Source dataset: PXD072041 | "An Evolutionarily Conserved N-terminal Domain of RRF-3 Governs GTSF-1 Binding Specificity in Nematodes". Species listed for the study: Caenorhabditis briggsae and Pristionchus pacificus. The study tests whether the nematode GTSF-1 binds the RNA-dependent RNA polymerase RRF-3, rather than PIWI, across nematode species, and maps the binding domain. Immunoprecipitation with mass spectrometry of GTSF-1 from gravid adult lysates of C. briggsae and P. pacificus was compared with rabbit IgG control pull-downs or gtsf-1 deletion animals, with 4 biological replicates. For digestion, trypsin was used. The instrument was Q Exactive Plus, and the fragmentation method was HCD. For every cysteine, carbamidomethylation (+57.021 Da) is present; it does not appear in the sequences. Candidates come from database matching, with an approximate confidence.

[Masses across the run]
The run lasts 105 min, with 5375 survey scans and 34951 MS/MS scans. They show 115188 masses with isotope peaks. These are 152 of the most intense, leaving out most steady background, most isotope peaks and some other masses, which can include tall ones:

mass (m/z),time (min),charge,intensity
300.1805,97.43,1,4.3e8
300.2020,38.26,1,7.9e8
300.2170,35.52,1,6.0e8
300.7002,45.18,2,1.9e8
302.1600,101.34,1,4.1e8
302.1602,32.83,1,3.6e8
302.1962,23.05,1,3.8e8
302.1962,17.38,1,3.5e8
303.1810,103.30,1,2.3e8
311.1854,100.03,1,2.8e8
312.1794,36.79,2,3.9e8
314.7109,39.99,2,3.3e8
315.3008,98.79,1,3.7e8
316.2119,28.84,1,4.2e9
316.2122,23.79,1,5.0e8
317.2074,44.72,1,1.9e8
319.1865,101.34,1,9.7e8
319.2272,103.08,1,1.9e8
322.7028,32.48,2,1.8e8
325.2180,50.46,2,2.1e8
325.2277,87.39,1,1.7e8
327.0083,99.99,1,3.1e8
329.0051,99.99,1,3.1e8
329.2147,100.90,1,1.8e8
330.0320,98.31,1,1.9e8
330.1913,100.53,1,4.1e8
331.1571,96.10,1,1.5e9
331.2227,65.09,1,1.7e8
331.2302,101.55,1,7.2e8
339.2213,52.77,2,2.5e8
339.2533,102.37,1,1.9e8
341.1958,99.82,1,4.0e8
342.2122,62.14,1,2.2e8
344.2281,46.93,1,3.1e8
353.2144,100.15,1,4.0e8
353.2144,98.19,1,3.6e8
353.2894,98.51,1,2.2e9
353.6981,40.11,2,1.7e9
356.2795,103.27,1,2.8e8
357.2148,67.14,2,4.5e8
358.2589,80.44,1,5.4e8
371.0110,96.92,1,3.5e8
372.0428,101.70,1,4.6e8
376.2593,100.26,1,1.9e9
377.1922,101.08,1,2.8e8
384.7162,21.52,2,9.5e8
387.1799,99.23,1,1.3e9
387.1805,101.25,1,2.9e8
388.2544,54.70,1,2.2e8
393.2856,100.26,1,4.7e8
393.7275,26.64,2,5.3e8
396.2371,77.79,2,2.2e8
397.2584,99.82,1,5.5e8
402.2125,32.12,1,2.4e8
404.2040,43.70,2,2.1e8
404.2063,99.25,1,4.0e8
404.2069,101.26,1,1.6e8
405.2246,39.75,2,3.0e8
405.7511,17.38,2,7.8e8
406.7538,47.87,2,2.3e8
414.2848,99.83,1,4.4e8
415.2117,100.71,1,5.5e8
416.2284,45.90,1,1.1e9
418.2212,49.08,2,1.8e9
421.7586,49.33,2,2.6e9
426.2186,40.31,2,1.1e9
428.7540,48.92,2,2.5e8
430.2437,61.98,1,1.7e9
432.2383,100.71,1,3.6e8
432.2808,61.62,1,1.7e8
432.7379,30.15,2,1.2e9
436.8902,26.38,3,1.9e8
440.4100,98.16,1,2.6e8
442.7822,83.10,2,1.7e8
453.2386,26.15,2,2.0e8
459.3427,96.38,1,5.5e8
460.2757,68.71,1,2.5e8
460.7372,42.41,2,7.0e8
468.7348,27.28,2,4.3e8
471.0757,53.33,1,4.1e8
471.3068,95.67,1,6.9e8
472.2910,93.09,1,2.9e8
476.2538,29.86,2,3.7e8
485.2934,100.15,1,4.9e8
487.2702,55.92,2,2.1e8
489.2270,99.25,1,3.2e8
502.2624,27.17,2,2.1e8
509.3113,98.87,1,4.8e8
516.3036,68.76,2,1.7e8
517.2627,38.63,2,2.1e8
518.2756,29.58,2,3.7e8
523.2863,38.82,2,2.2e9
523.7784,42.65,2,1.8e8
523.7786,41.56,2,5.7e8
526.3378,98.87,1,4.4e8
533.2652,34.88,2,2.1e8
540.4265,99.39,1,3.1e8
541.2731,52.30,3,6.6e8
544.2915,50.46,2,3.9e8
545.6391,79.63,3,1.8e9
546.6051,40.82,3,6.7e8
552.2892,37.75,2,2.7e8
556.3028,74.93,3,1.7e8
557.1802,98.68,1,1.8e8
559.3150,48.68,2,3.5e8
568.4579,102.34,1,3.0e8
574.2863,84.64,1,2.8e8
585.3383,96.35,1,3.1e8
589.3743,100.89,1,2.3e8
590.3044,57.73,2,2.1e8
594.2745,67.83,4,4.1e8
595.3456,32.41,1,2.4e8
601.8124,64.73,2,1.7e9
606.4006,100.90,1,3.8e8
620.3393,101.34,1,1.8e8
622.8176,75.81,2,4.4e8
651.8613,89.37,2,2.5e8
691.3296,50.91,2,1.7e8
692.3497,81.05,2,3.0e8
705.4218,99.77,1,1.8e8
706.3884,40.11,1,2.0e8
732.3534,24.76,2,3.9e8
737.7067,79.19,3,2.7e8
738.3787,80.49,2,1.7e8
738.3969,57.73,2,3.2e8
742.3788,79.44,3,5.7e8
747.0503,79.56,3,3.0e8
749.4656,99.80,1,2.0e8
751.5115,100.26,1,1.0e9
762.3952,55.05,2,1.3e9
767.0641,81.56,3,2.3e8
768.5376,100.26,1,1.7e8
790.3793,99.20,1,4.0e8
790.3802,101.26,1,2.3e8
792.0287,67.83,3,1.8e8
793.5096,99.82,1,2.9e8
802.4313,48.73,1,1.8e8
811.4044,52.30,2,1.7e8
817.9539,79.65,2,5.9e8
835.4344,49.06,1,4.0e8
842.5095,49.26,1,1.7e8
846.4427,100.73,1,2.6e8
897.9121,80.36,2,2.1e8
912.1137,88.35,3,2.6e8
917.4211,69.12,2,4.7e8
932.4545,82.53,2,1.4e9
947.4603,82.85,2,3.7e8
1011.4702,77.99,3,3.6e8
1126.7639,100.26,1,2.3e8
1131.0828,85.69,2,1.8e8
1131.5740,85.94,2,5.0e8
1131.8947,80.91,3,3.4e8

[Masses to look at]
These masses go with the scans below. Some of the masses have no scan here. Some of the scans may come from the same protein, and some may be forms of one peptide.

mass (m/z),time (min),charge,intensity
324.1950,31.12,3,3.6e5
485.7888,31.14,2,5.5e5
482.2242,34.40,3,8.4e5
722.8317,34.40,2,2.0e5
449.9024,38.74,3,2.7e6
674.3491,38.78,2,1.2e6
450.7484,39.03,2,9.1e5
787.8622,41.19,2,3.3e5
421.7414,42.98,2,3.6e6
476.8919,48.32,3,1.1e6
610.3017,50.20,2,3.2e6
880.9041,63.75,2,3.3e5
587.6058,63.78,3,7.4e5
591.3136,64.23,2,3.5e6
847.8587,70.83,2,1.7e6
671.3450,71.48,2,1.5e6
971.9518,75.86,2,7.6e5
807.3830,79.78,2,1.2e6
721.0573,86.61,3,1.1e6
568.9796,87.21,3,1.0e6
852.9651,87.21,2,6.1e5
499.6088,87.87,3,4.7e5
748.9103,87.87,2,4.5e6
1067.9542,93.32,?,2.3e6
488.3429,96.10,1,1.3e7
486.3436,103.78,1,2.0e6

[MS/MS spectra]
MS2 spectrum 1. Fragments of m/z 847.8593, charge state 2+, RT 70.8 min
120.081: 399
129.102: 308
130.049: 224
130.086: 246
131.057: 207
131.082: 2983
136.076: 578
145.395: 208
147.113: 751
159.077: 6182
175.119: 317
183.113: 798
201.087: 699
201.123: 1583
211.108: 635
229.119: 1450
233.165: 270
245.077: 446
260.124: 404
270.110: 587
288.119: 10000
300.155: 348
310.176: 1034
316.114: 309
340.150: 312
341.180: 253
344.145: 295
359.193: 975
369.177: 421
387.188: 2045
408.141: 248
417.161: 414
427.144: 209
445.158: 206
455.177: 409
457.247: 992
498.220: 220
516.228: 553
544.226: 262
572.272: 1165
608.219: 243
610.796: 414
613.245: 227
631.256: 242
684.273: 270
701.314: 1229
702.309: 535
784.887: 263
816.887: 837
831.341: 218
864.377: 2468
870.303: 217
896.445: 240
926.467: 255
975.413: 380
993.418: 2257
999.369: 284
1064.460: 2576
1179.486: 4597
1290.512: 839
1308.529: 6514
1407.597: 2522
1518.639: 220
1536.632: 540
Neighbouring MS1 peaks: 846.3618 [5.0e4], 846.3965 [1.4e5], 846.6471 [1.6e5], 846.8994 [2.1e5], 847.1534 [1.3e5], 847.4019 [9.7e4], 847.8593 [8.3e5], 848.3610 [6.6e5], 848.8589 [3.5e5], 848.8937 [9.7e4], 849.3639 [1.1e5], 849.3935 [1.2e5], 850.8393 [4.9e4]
Peptide call: SAEVEDAEYEDFYK (99%)
Fragment matches:
  147.113 y1
  310.176 y2
  457.247 y3
  572.272 y4
  701.314 y5
  864.377 y6
  993.418 y7
  1064.460 y8
  1179.486 y9
  1308.529 y10
  1407.597 y11
  1536.632 y12
  159.077 b2
  288.119 b3
  387.188 b4
  516.228 b5
  631.256 b6
  831.341 b8
  129.102 y1-18
  130.086 y1-17
  975.413 y7-18
  1290.512 y10-18
  1518.639 y12-18
  270.110 b3-18
  369.177 b4-18
  498.220 b5-18
  613.245 b6-18
  131.082 a2
  260.124 a3
  359.193 a4
  201.087 internal AE
  201.123 internal EV-28
  211.108 internal EV-18
  229.119 internal EV
  245.077 internal ED
  300.155 internal AEV
  316.114 internal EDA
  344.145 internal VED
  408.141 internal YED
  445.158 internal EDAE
  120.081 imm. F
  136.076 imm. Y

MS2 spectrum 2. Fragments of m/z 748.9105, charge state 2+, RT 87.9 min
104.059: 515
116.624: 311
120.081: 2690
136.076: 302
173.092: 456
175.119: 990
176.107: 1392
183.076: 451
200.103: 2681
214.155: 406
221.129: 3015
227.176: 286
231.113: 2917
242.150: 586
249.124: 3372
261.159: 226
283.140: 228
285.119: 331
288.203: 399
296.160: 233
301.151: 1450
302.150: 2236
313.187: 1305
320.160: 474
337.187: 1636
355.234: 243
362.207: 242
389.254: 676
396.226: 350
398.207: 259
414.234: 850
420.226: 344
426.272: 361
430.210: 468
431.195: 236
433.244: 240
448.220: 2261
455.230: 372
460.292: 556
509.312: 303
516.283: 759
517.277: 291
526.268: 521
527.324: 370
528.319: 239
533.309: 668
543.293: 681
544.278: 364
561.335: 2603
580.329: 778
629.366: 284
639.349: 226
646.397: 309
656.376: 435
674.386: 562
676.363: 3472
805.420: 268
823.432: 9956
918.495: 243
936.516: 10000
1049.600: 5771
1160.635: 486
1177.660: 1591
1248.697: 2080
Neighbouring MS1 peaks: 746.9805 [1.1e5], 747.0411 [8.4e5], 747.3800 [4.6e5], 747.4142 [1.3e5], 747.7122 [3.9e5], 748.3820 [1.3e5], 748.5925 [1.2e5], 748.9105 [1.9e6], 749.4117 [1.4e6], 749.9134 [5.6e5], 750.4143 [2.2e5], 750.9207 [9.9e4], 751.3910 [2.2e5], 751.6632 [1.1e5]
Peptide call: FTAQLLFDTATLR (99%)
Fragment matches:
  175.119 y1
  288.203 y2
  389.254 y3
  460.292 y4
  561.335 y5
  676.363 y6
  823.432 y7
  936.516 y8
  1049.600 y9
  1177.660 y10
  1248.697 y11
  249.124 b2
  320.160 b3
  448.220 b4
  674.386 b6
  805.420 y7-18
  1160.635 y10-17
  580.329 y10-18(2+)
  231.113 b2-18
  302.150 b3-18
  430.210 b4-18
  431.195 b4-17
  543.293 b5-18
  544.278 b5-17
  656.376 b6-18
  221.129 a2
  420.226 a4
  646.397 a6
  173.092 internal TA
  200.103 internal AQ
  214.155 internal QL-28
  227.176 internal LL
  242.150 internal QL
  261.159 internal LF
  283.140 internal TAQ-18
  301.151 internal TAQ
  313.187 internal AQL
  355.234 internal QLL
  414.234 internal TAQL
  426.272 internal AQLL
  120.081 imm. F

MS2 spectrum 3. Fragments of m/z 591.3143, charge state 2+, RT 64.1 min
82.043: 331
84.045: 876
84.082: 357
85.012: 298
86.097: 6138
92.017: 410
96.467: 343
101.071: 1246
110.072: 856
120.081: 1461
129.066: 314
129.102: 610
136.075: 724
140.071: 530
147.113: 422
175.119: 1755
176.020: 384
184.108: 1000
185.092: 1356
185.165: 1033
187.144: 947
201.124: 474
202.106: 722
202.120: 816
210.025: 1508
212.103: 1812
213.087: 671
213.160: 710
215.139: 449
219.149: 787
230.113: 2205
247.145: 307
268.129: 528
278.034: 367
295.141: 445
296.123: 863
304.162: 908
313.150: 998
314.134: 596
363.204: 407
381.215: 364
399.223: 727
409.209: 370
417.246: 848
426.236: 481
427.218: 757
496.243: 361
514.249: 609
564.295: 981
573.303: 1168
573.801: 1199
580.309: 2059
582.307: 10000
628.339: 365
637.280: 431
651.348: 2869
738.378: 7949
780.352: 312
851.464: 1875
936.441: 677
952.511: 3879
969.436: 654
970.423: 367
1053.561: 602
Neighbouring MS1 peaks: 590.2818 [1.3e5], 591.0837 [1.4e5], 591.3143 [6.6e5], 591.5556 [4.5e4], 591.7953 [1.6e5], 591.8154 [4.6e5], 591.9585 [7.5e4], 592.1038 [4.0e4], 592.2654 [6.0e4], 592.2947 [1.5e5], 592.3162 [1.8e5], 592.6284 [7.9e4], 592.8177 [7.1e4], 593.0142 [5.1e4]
Peptide call: QTTLSAYIER (99%)
Fragment matches:
  175.119 y1
  304.162 y2
  417.246 y3
  580.309 y4
  651.348 y5
  738.378 y6
  851.464 y7
  426.236 y7(2+)
  952.511 y8
  1053.561 y9
  230.113 b2
  212.103 b2-18
  213.087 b2-17
  313.150 b3-18
  314.134 b3-17
  427.218 b4-17
  514.249 b5-17
  101.071 a1
  202.120 a2
  582.307 p-18(2+)
  187.144 internal TL-28
  201.124 internal LS
  215.139 internal TL
  84.045 imm. E-18
  86.097 imm. L/I
  136.075 imm. Y

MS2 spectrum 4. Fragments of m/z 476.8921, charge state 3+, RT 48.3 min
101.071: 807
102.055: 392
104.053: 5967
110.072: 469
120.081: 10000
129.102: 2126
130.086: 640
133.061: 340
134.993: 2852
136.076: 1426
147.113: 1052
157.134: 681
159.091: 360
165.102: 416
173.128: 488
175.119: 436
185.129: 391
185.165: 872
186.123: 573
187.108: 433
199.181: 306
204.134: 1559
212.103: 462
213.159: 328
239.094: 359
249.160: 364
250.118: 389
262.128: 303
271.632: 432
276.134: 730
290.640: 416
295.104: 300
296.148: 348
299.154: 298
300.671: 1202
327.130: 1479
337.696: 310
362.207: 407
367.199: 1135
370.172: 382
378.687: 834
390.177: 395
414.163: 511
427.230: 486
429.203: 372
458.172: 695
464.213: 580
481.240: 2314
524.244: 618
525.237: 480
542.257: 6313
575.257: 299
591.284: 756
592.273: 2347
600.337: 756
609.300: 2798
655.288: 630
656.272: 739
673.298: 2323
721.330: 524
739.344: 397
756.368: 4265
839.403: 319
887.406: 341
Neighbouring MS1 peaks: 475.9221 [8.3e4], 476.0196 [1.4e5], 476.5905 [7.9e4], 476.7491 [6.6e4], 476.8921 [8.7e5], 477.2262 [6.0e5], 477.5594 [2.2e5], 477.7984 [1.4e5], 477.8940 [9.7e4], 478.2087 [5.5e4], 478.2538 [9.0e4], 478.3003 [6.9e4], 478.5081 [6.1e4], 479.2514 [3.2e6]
Peptide call: KSPNDMFQNYGK (99%)
Fragment matches:
  147.113 y1
  204.134 y2
  367.199 y3
  481.240 y4
  609.300 y5
  756.368 y6
  378.687 y6(2+)
  887.406 y7
  427.230 b4
  542.257 b5
  271.632 b5(2+)
  673.298 b6
  129.102 y1-18
  130.086 y1-17
  186.123 y2-18
  187.108 y2-17
  464.213 y4-17
  592.273 y5-17
  739.344 y6-17
  370.172 y6-17(2+)
  524.244 b5-18
  655.288 b6-18
  656.272 b6-17
  212.103 internal PN
  276.134 internal FQ
  327.130 internal PND
  390.177 internal FQN
  414.163 internal SPND
  458.172 internal PNDM
  101.071 imm. Q
  104.053 imm. M
  120.081 imm. F
  136.076 imm. Y

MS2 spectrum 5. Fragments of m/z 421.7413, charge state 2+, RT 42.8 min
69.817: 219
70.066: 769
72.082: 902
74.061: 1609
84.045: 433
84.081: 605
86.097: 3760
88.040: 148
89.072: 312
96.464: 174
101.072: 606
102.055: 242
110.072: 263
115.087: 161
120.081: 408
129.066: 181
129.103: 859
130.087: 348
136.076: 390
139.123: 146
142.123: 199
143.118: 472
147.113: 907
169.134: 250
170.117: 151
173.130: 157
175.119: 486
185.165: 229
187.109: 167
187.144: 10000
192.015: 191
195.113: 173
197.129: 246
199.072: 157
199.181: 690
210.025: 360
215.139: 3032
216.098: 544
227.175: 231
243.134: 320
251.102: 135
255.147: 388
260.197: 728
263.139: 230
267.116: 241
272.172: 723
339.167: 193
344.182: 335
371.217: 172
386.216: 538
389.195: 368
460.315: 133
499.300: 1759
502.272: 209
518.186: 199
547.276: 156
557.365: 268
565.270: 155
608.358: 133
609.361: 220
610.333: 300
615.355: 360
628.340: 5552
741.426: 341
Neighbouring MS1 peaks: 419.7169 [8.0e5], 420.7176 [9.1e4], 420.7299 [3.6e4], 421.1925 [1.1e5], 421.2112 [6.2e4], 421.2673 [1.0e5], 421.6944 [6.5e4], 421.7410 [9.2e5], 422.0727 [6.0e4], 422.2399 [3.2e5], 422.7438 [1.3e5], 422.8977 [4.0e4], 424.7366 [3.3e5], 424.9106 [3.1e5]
Peptide call: TLELNPR (99%)
Fragment matches:
  175.119 y1
  272.172 y2
  386.216 y3
  499.300 y4
  628.340 y5
  741.426 y6
  371.217 y6(2+)
  215.139 b2
  344.182 b3
  255.147 y2-17
  610.333 y5-18
  197.129 b2-18
  74.061 a1
  187.144 a2
  243.134 internal LE
  70.066 imm. P
  84.045 imm. E-18
  86.097 imm. L/I
  102.055 imm. E

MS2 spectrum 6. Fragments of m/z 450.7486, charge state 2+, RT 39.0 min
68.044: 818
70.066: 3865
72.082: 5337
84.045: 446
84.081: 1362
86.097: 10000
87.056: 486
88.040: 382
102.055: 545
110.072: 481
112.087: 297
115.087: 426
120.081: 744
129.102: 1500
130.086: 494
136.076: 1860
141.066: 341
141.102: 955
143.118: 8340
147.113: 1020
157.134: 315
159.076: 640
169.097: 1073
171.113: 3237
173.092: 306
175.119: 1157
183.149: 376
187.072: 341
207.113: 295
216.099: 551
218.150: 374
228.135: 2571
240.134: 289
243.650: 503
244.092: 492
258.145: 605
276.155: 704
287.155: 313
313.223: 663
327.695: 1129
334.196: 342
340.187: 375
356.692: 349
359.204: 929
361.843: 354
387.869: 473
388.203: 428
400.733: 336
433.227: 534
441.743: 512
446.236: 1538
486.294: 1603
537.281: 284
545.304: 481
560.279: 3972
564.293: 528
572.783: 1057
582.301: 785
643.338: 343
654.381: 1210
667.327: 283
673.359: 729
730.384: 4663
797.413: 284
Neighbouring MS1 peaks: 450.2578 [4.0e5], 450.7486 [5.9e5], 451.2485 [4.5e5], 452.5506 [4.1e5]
Peptide call: GLGLNSPSR (99%)
Fragment matches:
  175.119 y1
  359.204 y3
  446.236 y4
  560.279 y5
  673.359 y6
  730.384 y7
  171.113 b2
  228.135 b3
  356.692 y7-18(2+)
  143.118 a2
  441.743 p-18(2+)
  70.066 imm. P
  86.097 imm. L/I
  87.056 imm. N
  112.087 imm. R-17

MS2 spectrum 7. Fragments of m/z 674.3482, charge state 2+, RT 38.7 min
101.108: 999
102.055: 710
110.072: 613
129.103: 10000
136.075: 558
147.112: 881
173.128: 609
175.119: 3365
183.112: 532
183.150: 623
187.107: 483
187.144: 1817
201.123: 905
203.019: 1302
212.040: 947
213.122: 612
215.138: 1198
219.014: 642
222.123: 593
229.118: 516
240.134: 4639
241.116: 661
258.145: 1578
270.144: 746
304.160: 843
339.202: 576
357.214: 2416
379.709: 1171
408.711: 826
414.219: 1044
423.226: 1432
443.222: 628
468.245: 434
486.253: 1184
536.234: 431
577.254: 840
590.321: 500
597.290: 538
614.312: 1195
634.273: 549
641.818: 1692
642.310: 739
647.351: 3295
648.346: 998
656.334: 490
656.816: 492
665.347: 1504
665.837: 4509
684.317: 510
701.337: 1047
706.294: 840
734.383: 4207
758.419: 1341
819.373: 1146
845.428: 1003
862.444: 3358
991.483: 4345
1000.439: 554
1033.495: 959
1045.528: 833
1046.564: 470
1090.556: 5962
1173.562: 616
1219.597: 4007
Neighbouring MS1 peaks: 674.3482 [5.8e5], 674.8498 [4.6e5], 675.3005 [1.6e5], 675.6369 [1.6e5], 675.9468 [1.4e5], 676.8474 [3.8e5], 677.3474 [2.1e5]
Peptide call: KEVEQSPFVER (99%)
Fragment matches:
  175.119 y1
  304.160 y2
  647.351 y5
  734.383 y6
  862.444 y7
  991.483 y8
  1090.556 y9
  1219.597 y10
  258.145 b2
  357.214 b3
  486.253 b4
  614.312 b5
  701.337 b6
  1173.562 b10
  845.428 y7-17
  240.134 b2-18
  241.116 b2-17
  339.202 b3-18
  468.245 b4-18
  597.290 b5-17
  684.317 b6-17
  101.108 a1
  665.347 p-18(2+)
  665.837 p-17(2+)
  201.123 internal EV-28
  229.118 internal EV
  102.055 imm. E

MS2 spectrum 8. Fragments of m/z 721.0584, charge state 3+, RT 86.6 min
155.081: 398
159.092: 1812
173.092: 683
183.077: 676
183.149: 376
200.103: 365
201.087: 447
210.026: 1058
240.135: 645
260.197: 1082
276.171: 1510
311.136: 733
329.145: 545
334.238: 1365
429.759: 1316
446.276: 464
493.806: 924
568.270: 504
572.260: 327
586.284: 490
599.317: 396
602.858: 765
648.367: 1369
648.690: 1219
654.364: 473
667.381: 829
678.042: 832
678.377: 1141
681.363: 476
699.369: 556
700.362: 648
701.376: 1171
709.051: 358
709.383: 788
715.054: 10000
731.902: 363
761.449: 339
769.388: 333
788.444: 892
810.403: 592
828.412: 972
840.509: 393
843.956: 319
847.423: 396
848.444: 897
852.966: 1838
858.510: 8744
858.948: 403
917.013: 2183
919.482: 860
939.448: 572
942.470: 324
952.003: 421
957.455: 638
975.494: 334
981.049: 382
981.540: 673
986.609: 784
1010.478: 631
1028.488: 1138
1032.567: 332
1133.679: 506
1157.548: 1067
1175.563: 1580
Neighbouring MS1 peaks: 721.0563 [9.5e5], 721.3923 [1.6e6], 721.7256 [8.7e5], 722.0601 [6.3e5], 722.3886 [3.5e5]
Peptide call: EAQKELEEAFKPLTTWLK (99%)
Fragment matches:
  260.197 y2
  446.276 y3
  648.367 y5
  858.510 y7
  429.759 y7(2+)
  986.609 y8
  493.806 y8(2+)
  1133.679 y9
  602.858 y10(2+)
  667.381 y11(2+)
  731.902 y12(2+)
  788.444 y13(2+)
  852.966 y14(2+)
  917.013 y15(2+)
  981.049 y16(2+)
  654.364 y16(3+)
  678.042 y17(3+)
  201.087 b2
  329.145 b3
  586.284 b5
  699.369 b6
  828.412 b7
  957.455 b8
  1028.488 b9
  1175.563 b10
  843.956 y14-18(2+)
  183.077 b2-18
  311.136 b3-18
  568.270 b5-18
  681.363 b6-18
  810.403 b7-18
  939.448 b8-18
  1010.478 b9-18
  1157.548 b10-18
  173.092 a2
  715.054 p-18(3+)
  200.103 internal AQ
  276.171 internal FK
  599.317 internal PLTTW
  159.092 imm. W
  678.377 y17(3+) isotope

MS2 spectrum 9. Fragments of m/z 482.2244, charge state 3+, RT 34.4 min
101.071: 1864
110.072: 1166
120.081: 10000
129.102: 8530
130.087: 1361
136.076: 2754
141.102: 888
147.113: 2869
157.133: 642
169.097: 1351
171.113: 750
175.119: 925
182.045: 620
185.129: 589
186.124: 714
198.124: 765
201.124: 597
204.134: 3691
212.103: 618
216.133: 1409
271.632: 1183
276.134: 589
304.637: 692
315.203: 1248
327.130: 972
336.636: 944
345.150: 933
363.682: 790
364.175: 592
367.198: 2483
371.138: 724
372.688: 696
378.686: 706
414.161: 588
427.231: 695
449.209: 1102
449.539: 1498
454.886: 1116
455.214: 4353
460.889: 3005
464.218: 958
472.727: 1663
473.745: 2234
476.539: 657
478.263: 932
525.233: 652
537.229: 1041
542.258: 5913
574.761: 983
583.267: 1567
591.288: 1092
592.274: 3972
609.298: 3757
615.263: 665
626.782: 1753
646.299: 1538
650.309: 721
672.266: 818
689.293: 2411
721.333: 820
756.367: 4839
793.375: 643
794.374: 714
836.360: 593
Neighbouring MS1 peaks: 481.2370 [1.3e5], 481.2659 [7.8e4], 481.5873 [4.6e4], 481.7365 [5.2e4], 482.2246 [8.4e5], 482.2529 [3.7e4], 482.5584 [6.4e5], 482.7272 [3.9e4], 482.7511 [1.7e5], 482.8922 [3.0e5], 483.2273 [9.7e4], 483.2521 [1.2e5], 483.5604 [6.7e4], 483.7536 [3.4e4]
Against scan 4, the neutral mass is about 16.00 Da heavier. Shared peaks include scan 4's b5, b5(2+), y1, y2, y3, y5, y6 and y6(2+). Shifted by that mass: that scan's b6 to 689.293.
Peptide call: KSPNDM(ox)FQNYGK (99%)
Fragment matches:
  147.113 y1
  204.134 y2
  367.198 y3
  609.298 y5
  756.367 y6
  378.686 y6(2+)
  615.263 y10(2+)
  216.133 b2
  427.231 b4
  542.258 b5
  271.632 b5(2+)
  689.293 b6
  345.150 b6(2+)
  836.360 b7
  129.102 y1-18
  130.087 y1-17
  186.124 y2-18
  464.218 y4-17
  592.274 y5-17
  583.267 y10-64(2+)
  198.124 b2-18
  525.233 b5-17
  672.266 b6-17
  336.636 b6-17(2+)
  460.889 p-64(3+)
  212.103 internal PN
  276.134 internal FQ
  327.130 internal PND
  414.161 internal SPND
  101.071 imm. Q
  120.081 imm. F
  136.076 imm. Y

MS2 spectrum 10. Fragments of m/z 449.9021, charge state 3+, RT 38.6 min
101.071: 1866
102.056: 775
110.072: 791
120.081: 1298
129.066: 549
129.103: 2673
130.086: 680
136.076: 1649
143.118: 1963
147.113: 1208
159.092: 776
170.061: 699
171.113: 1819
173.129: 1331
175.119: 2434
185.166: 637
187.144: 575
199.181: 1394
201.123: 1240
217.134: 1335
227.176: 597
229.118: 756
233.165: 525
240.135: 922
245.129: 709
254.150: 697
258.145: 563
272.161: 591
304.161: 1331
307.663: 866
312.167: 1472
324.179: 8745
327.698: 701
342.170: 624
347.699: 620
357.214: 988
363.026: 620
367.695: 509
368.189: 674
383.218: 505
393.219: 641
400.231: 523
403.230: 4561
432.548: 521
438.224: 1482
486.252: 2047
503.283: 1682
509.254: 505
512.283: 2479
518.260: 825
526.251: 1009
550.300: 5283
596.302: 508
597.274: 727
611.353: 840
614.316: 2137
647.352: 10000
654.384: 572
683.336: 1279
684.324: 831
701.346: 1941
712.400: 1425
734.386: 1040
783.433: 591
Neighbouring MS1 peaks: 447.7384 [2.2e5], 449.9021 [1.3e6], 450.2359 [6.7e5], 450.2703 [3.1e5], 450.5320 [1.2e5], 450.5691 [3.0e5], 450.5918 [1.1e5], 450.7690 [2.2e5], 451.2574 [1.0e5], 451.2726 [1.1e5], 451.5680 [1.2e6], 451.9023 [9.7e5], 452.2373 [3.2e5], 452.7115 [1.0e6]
Same neutral mass as scan 7, in a different charge state and at about the same time. The peaks in common include scan 7's b3, b4, b5, b6, y1, y2, y5 and y6.
Peptide call: KEVEQSPFVER (99%)
Fragment matches:
  175.119 y1
  304.161 y2
  403.230 y3
  550.300 y4
  647.352 y5
  324.179 y5(2+)
  734.386 y6
  367.695 y6(2+)
  258.145 b2
  357.214 b3
  486.252 b4
  614.316 b5
  307.663 b5(2+)
  701.346 b6
  240.135 b2-18
  596.302 b5-18
  683.336 b6-18
  684.324 b6-17
  342.170 b6-18(2+)
  201.123 internal EV-28
  217.134 internal PF-28
  229.118 internal EV
  245.129 internal PF
  101.071 imm. Q
  102.056 imm. E
  120.081 imm. F

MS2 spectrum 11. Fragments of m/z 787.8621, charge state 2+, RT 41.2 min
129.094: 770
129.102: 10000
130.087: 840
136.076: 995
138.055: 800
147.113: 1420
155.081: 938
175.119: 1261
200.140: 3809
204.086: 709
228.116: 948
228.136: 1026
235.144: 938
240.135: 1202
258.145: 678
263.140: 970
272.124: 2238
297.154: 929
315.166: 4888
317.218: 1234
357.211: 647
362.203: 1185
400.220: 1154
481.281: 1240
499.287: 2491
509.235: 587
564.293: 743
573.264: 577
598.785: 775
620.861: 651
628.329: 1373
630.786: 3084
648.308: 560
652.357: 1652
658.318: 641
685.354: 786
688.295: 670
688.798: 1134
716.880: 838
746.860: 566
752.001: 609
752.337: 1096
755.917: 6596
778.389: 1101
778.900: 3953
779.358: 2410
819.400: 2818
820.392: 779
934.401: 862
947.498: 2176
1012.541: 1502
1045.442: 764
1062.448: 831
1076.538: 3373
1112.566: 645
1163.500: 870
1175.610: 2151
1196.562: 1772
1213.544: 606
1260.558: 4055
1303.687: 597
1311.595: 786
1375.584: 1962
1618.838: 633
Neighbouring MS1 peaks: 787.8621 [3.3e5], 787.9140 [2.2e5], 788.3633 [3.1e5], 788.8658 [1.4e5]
Peptide call: AKDPTQDFYM(ox)SQK (99%)
Fragment matches:
  147.113 y1
  362.203 y3
  509.235 y4
  934.401 y7
  1062.448 y8
  1163.500 y9
  1260.558 y10
  630.786 y10(2+)
  1375.584 y11
  688.295 y11(2+)
  752.337 y12(2+)
  200.140 b2
  315.166 b3
  129.102 y1-18
  130.087 y1-17
  258.145 y2-17
  1045.442 y8-17
  1196.562 y10-64
  598.785 y10-64(2+)
  297.154 b3-18
  779.358 p-17(2+)
  136.076 imm. Y

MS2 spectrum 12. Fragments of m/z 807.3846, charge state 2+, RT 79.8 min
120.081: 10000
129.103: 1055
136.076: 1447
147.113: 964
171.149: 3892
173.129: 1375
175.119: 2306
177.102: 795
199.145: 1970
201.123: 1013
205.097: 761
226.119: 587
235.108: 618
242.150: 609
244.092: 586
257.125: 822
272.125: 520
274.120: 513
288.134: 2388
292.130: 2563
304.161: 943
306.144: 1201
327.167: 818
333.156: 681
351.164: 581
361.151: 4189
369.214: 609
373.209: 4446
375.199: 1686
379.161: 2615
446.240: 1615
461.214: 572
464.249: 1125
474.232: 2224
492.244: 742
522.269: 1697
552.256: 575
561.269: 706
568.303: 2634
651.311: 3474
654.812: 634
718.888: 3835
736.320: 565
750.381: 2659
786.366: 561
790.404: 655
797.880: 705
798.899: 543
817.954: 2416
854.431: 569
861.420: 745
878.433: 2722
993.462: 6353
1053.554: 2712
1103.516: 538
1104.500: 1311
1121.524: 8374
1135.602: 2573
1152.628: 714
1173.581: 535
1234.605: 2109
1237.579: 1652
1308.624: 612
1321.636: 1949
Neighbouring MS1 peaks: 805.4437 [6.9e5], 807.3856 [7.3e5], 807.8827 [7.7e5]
Peptide call: SGFSIQDQVEFAER isolated at M+1 (99%)
Fragment matches:
  175.119 y1
  304.161 y2
  375.199 y3
  522.269 y4
  651.311 y5
  750.381 y6
  878.433 y7
  993.462 y8
  1121.524 y9
  561.269 y9(2+)
  1234.605 y10
  1321.636 y11
  292.130 b3
  379.161 b4
  492.244 b5
  861.420 y7-17
  1103.516 y9-18
  1104.500 y9-17
  552.256 y9-18(2+)
  274.120 b3-18
  361.151 b4-18
  474.232 b5-18
  351.164 a4
  464.249 a5
  797.880 p-18(2+)
  173.129 internal SI-28
  177.102 internal GF-28
  201.123 internal SI
  205.097 internal GF
  235.108 internal FS
  242.150 internal IQ
  244.092 internal QD
  120.081 imm. F

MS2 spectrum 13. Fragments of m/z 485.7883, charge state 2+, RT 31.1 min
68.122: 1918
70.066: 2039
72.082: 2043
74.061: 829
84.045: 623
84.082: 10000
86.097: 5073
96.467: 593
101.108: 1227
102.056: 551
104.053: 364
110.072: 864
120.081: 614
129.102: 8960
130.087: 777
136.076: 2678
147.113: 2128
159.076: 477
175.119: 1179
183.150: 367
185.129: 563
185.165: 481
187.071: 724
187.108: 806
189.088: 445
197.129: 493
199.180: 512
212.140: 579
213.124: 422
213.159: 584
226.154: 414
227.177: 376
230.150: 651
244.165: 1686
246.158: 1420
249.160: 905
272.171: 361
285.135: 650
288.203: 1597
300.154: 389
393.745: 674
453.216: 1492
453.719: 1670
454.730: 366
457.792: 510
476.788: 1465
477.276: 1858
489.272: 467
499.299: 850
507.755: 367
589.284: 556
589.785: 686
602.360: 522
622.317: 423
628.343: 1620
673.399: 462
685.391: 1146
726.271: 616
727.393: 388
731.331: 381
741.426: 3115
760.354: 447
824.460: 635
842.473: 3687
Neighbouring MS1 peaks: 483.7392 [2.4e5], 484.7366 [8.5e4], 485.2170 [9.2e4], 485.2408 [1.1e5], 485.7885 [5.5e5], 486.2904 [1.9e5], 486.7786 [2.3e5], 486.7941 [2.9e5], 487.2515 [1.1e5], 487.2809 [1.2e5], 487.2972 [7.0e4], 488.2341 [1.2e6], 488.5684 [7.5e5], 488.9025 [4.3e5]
Against scan 5, this peptide measures about 128.09 Da heavier. Recurring here: scan 5's y1, y2, y4, y5 and y6.
Peptide call: KTLELNPR (99%)
Fragment matches:
  175.119 y1
  272.171 y2
  499.299 y4
  628.343 y5
  741.426 y6
  842.473 y7
  230.150 b2
  824.460 y7-18
  212.140 b2-18
  213.124 b2-17
  101.108 a1
  477.276 p-17(2+)
  70.066 imm. P
  74.061 imm. T
  84.045 imm. E-18
  84.082 imm. K-17
  86.097 imm. L/I
  102.056 imm. E

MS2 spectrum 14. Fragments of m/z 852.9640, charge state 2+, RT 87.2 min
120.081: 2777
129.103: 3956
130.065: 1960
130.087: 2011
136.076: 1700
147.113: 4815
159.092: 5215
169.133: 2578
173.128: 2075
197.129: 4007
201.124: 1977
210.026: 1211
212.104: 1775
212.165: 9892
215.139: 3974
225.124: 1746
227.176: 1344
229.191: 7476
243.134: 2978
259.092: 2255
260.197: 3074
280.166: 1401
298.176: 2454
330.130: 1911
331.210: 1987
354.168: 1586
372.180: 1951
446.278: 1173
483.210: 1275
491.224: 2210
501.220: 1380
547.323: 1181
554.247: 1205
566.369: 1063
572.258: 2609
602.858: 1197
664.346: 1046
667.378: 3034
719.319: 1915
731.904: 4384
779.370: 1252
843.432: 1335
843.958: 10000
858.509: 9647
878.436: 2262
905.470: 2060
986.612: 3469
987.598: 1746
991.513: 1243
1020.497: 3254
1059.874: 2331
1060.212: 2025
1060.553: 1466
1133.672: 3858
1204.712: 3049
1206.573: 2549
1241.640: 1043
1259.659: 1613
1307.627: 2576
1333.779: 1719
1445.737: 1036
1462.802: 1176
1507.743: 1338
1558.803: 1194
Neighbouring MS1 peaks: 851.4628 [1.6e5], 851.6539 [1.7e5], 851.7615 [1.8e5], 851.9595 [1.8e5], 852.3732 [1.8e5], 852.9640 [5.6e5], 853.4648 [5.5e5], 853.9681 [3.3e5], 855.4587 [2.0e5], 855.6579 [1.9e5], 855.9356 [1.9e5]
Relative to scan 8, the neutral mass is about 456.24 Da lighter. Recurring here: scan 8's y2, y3, y7, y8, y9, y10(2+), y11(2+) and y12(2+). Shifted by that mass: scan 8's b6 to 243.134 (b2 here), b7 to 372.180 (b3 here), b8 to 501.220 (b4 here), b9 to 572.258 (b5 here), b10 to 719.319 (b6 here).
Peptide call: ELEEAFKPLTTWLK (99%)
Fragment matches:
  147.113 y1
  260.197 y2
  446.278 y3
  547.323 y4
  858.509 y7
  986.612 y8
  1133.672 y9
  1204.712 y10
  602.858 y10(2+)
  667.378 y11(2+)
  1462.802 y12
  731.904 y12(2+)
  243.134 b2
  372.180 b3
  501.220 b4
  572.258 b5
  719.319 b6
  1259.659 b11
  1445.737 b12
  1558.803 b13
  129.103 y1-18
  130.087 y1-17
  225.124 b2-18
  354.168 b3-18
  483.210 b4-18
  554.247 b5-18
  1241.640 b11-18
  215.139 a2
  843.958 p-18(2+)
  259.092 internal EE
  330.130 internal EEA
  120.081 imm. F
  159.092 imm. W

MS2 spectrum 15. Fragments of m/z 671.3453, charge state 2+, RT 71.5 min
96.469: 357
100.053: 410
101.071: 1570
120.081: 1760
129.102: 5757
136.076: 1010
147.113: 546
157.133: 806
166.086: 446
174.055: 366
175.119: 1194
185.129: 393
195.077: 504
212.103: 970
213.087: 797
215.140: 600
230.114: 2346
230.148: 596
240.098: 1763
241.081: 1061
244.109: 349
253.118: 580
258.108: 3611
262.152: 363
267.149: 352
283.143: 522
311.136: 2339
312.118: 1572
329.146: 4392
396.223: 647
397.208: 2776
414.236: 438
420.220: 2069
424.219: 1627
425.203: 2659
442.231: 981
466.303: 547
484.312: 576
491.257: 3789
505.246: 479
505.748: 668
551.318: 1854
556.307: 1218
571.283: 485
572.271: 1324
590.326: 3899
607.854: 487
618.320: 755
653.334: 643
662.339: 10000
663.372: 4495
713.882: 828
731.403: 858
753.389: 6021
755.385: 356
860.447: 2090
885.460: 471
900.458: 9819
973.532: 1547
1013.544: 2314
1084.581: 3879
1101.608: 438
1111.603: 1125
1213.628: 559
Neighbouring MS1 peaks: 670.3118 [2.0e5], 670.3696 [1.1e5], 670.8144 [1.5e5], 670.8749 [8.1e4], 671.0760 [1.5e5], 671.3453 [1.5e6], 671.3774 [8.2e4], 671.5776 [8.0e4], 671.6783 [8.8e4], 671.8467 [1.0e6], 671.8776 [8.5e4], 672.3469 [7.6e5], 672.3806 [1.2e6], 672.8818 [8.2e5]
Peptide call: QEAIFYVAGTSR (99%)
Fragment matches:
  175.119 y1
  262.152 y2
  420.220 y4
  491.257 y5
  590.326 y6
  753.389 y7
  900.458 y8
  1013.544 y9
  1084.581 y10
  1213.628 y11
  258.108 b2
  329.146 b3
  442.231 b4
  240.098 b2-18
  241.081 b2-17
  311.136 b3-18
  312.118 b3-17
  424.219 b4-18
  425.203 b4-17
  571.283 b5-18
  572.271 b5-17
  101.071 a1
  230.114 a2
  414.236 a4
  662.339 p-18(2+)
  157.133 internal AI-28
  185.129 internal AI
  120.081 imm. F
  136.076 imm. Y

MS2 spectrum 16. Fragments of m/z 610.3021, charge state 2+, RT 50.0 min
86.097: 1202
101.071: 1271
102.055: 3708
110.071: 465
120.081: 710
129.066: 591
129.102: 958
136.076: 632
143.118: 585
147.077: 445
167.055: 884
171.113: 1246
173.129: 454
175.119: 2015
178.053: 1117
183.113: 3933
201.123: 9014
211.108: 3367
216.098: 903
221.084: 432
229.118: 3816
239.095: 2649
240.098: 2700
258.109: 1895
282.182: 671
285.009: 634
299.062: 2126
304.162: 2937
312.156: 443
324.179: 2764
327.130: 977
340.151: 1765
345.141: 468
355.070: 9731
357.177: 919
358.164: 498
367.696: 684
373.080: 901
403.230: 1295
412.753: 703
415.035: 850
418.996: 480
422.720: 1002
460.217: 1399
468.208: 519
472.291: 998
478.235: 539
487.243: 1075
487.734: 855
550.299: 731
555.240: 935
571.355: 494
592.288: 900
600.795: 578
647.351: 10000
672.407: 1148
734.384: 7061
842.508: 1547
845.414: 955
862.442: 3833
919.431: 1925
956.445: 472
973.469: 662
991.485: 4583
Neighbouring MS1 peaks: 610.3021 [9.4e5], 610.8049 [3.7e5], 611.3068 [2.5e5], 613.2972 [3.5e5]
Relative to scan 7, the neutral mass is about 128.09 Da lighter. Recurring here: scan 7's y1, y2, y5, y6, y7 and y8. Moved by the same mass: that scan's b3 to 229.118 (b2 here), b4 to 358.164 (b3 here).
Peptide call: EVEQSPFVER (99%)
Fragment matches:
  175.119 y1
  304.162 y2
  403.230 y3
  550.299 y4
  647.351 y5
  324.179 y5(2+)
  734.384 y6
  367.696 y6(2+)
  862.442 y7
  991.485 y8
  229.118 b2
  358.164 b3
  845.414 y7-17
  422.720 y7-18(2+)
  973.469 y8-18
  487.243 y8-18(2+)
  487.734 y8-17(2+)
  211.108 b2-18
  340.151 b3-18
  468.208 b4-18
  555.240 b5-18
  102.055 a1
  201.123 a2
  216.098 internal QS
  240.098 internal EQ-18
  258.109 internal EQ
  327.130 internal EQS-18
  345.141 internal EQS
  357.177 internal VEQ
  460.217 internal QSPF
  101.071 imm. Q
  120.081 imm. F

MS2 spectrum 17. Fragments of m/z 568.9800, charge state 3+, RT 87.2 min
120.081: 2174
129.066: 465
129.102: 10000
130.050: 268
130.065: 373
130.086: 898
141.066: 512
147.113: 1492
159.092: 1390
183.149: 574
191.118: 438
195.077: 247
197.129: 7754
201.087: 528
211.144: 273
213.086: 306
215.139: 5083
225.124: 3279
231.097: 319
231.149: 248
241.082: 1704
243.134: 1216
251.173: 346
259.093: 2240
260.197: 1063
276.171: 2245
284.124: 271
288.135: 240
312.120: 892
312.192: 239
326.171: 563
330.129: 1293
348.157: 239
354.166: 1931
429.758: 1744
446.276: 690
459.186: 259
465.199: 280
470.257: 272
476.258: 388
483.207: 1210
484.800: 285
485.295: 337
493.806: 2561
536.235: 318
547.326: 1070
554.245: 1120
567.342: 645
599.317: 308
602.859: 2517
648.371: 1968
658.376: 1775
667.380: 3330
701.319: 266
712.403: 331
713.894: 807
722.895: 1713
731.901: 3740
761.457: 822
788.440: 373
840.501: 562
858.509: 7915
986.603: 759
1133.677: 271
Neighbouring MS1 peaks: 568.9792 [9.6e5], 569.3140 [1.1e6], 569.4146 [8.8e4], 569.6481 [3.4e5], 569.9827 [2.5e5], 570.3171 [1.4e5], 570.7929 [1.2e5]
Same neutral mass as scan 14, in a different charge state and at about the same time. The peaks in common include that scan's y3, y4, y7, y8, y9, y10(2+), y11(2+) and y12(2+).
Peptide call: ELEEAFKPLTTWLK (99%)
Fragment matches:
  147.113 y1
  260.197 y2
  446.276 y3
  547.326 y4
  648.371 y5
  761.457 y6
  858.509 y7
  429.758 y7(2+)
  986.603 y8
  493.806 y8(2+)
  1133.677 y9
  567.342 y9(2+)
  602.859 y10(2+)
  667.380 y11(2+)
  731.901 y12(2+)
  788.440 y13(2+)
  243.134 b2
  129.102 y1-18
  130.086 y1-17
  840.501 y7-18
  484.800 y8-18(2+)
  485.295 y8-17(2+)
  658.376 y11-18(2+)
  722.895 y12-18(2+)
  225.124 b2-18
  354.166 b3-18
  483.207 b4-18
  554.245 b5-18
  701.319 b6-18
  215.139 a2
  183.149 internal PL-28
  201.087 internal EA
  211.144 internal PL
  231.097 internal EE-28
  241.082 internal EE-18
  259.093 internal EE
  276.171 internal FK
  288.135 internal TW
  312.120 internal EEA-18
  312.192 internal PLT
  330.129 internal EEA
  348.157 internal EAF
  599.317 internal PLTTW
  712.403 internal PLTTWL
  120.081 imm. F
  159.092 imm. W

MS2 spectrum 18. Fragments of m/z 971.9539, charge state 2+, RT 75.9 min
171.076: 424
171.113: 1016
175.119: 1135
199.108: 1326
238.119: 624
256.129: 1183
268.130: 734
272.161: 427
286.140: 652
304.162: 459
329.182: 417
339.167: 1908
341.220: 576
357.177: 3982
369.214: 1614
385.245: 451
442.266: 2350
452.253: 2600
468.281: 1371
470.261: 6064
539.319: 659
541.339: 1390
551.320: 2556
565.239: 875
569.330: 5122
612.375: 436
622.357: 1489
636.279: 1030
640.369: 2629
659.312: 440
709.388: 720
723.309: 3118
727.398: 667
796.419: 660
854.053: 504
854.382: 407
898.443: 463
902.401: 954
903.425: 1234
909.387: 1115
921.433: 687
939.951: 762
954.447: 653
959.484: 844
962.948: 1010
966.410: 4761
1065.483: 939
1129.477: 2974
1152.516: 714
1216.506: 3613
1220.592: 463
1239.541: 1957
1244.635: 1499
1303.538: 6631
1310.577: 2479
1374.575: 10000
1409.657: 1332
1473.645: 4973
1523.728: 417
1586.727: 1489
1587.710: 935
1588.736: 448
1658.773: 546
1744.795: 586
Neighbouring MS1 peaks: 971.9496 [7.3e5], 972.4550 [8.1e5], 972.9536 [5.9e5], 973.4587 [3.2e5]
Peptide call: TPSALVASSYGWSANM(ox)ER (99%)
Fragment matches:
  175.119 y1
  304.162 y2
  565.239 y4
  636.279 y5
  723.309 y6
  909.387 y7
  966.410 y8
  1129.477 y9
  1216.506 y10
  1303.538 y11
  1374.575 y12
  1473.645 y13
  1586.727 y14
  1744.795 y16
  921.433 y17(2+)
  199.108 b2
  286.140 b3
  357.177 b4
  470.261 b5
  569.330 b6
  640.369 b7
  727.398 b8
  1220.592 b12
  659.312 y6-64
  1152.516 y10-64
  1239.541 y11-64
  1310.577 y12-64
  268.130 b3-18
  339.167 b4-18
  452.253 b5-18
  551.320 b6-18
  622.357 b7-18
  709.388 b8-18
  796.419 b9-18
  959.484 b10-18
  171.113 a2
  329.182 a4
  442.266 a5
  612.375 a7
  939.951 p-64(2+)
  962.948 p-18(2+)
  238.119 internal PSA-18
  256.129 internal PSA
  272.161 internal SAL
  369.214 internal PSAL
  468.281 internal PSALV
  539.319 internal PSALVA

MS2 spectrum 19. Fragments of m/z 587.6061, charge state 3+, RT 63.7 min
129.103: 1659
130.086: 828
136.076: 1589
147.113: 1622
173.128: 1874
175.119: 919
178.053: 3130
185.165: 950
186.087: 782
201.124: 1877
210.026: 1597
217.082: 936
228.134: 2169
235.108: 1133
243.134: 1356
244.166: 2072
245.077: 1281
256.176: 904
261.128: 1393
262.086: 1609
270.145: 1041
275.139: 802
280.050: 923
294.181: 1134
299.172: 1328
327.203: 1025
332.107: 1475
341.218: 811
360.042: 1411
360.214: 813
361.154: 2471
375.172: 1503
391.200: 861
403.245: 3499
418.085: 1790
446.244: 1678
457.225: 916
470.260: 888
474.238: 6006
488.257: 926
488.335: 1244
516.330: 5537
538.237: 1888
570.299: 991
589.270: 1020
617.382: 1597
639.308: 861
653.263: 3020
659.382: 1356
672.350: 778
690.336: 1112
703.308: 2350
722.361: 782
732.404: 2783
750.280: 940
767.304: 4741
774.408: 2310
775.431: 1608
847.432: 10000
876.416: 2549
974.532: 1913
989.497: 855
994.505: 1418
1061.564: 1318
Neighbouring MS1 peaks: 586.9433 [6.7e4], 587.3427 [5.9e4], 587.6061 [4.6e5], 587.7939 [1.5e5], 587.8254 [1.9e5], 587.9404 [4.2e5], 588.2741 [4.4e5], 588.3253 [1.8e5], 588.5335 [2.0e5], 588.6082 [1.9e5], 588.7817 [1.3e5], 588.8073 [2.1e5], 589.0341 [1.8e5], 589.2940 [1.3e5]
Peptide call: RVFITDDFNDM(ox)M(ox)PK (99%)
Fragment matches:
  147.113 y1
  244.166 y2
  391.200 y3
  538.237 y4
  653.263 y5
  767.304 y6
  256.176 b2
  403.245 b3
  516.330 b4
  617.382 b5
  732.404 b6
  847.432 b7
  994.505 b8
  129.103 y1-18
  130.086 y1-17
  327.203 y3-64
  474.238 y4-64
  703.308 y6-64
  750.280 y6-17
  488.335 a4
  332.107 internal TDD

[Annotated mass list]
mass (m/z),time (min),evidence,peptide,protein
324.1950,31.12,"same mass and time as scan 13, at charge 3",KTLELNPR,Histidine kinase/HSP90-like ATPase domain-containing protein (A0A8R1UBC7)
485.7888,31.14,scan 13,KTLELNPR,Histidine kinase/HSP90-like ATPase domain-containing protein (A0A8R1UBC7)
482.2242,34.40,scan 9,KSPNDM(ox)FQNYGK,Histidine kinase/HSP90-like ATPase domain-containing protein (A0A8R1UBC7)
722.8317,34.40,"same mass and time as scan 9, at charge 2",KSPNDM(ox)FQNYGK,Histidine kinase/HSP90-like ATPase domain-containing protein (A0A8R1UBC7)
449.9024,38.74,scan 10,KEVEQSPFVER,Histidine kinase/HSP90-like ATPase domain-containing protein (A0A8R1UBC7)
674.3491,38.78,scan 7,KEVEQSPFVER,Histidine kinase/HSP90-like ATPase domain-containing protein (A0A8R1UBC7)
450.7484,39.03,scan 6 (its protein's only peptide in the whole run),GLGLNSPSR,Uncharacterized protein (A0A8R1U6V1) (rests on one peptide)
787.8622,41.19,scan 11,AKDPTQDFYM(ox)SQK,Histidine kinase/HSP90-like ATPase domain-containing protein (A0A8R1UBC7)
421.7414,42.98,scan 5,TLELNPR,Histidine kinase/HSP90-like ATPase domain-containing protein (A0A8R1UBC7)
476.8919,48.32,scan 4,KSPNDMFQNYGK,Histidine kinase/HSP90-like ATPase domain-containing protein (A0A8R1UBC7)
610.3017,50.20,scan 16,EVEQSPFVER,Histidine kinase/HSP90-like ATPase domain-containing protein (A0A8R1UBC7)
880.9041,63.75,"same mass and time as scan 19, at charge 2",RVFITDDFNDM(ox)M(ox)PK,Histidine kinase/HSP90-like ATPase domain-containing protein (A0A8R1UBC7)
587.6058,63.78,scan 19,RVFITDDFNDM(ox)M(ox)PK,Histidine kinase/HSP90-like ATPase domain-containing protein (A0A8R1UBC7)
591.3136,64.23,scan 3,QTTLSAYIER,Histidine kinase/HSP90-like ATPase domain-containing protein (A0A8R1UBC7)
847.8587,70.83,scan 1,SAEVEDAEYEDFYK,Histidine kinase/HSP90-like ATPase domain-containing protein (A0A8R1UBC7)
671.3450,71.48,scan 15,QEAIFYVAGTSR,Histidine kinase/HSP90-like ATPase domain-containing protein (A0A8R1UBC7)
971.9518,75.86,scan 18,TPSALVASSYGWSANM(ox)ER,Histidine kinase/HSP90-like ATPase domain-containing protein (A0A8R1UBC7)
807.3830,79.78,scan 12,SGFSIQDQVEFAER isolated at M+1,Histidine kinase/HSP90-like ATPase domain-containing protein (A0A8R1UBC7)
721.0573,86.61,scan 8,EAQKELEEAFKPLTTWLK,Histidine kinase/HSP90-like ATPase domain-containing protein (A0A8R1UBC7)
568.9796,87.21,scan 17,ELEEAFKPLTTWLK,Histidine kinase/HSP90-like ATPase domain-containing protein (A0A8R1UBC7)
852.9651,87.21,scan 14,ELEEAFKPLTTWLK,Histidine kinase/HSP90-like ATPase domain-containing protein (A0A8R1UBC7)
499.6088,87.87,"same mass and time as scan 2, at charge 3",FTAQLLFDTATLR,Histidine kinase/HSP90-like ATPase domain-containing protein (A0A8R1UBC7)
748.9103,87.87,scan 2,FTAQLLFDTATLR,Histidine kinase/HSP90-like ATPase domain-containing protein (A0A8R1UBC7)
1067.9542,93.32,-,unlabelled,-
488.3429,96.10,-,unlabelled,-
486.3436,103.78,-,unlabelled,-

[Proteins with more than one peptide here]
- Scans 1, 2, 3, 4, 5, 7, 8, 9, 10, 11, 12, 13, 14, 15, 16, 17, 18 and 19: 15 peptides of Histidine kinase/HSP90-like ATPase domain-containing protein (WBGene00106324, A0A8R1UBC7, Pristionchus pacificus). These scans cover residues 335-348, 380-391, 402-415, 507-516, 521-543, 592-609, 629-646, 656-676 and 698-724 of its 771 residues.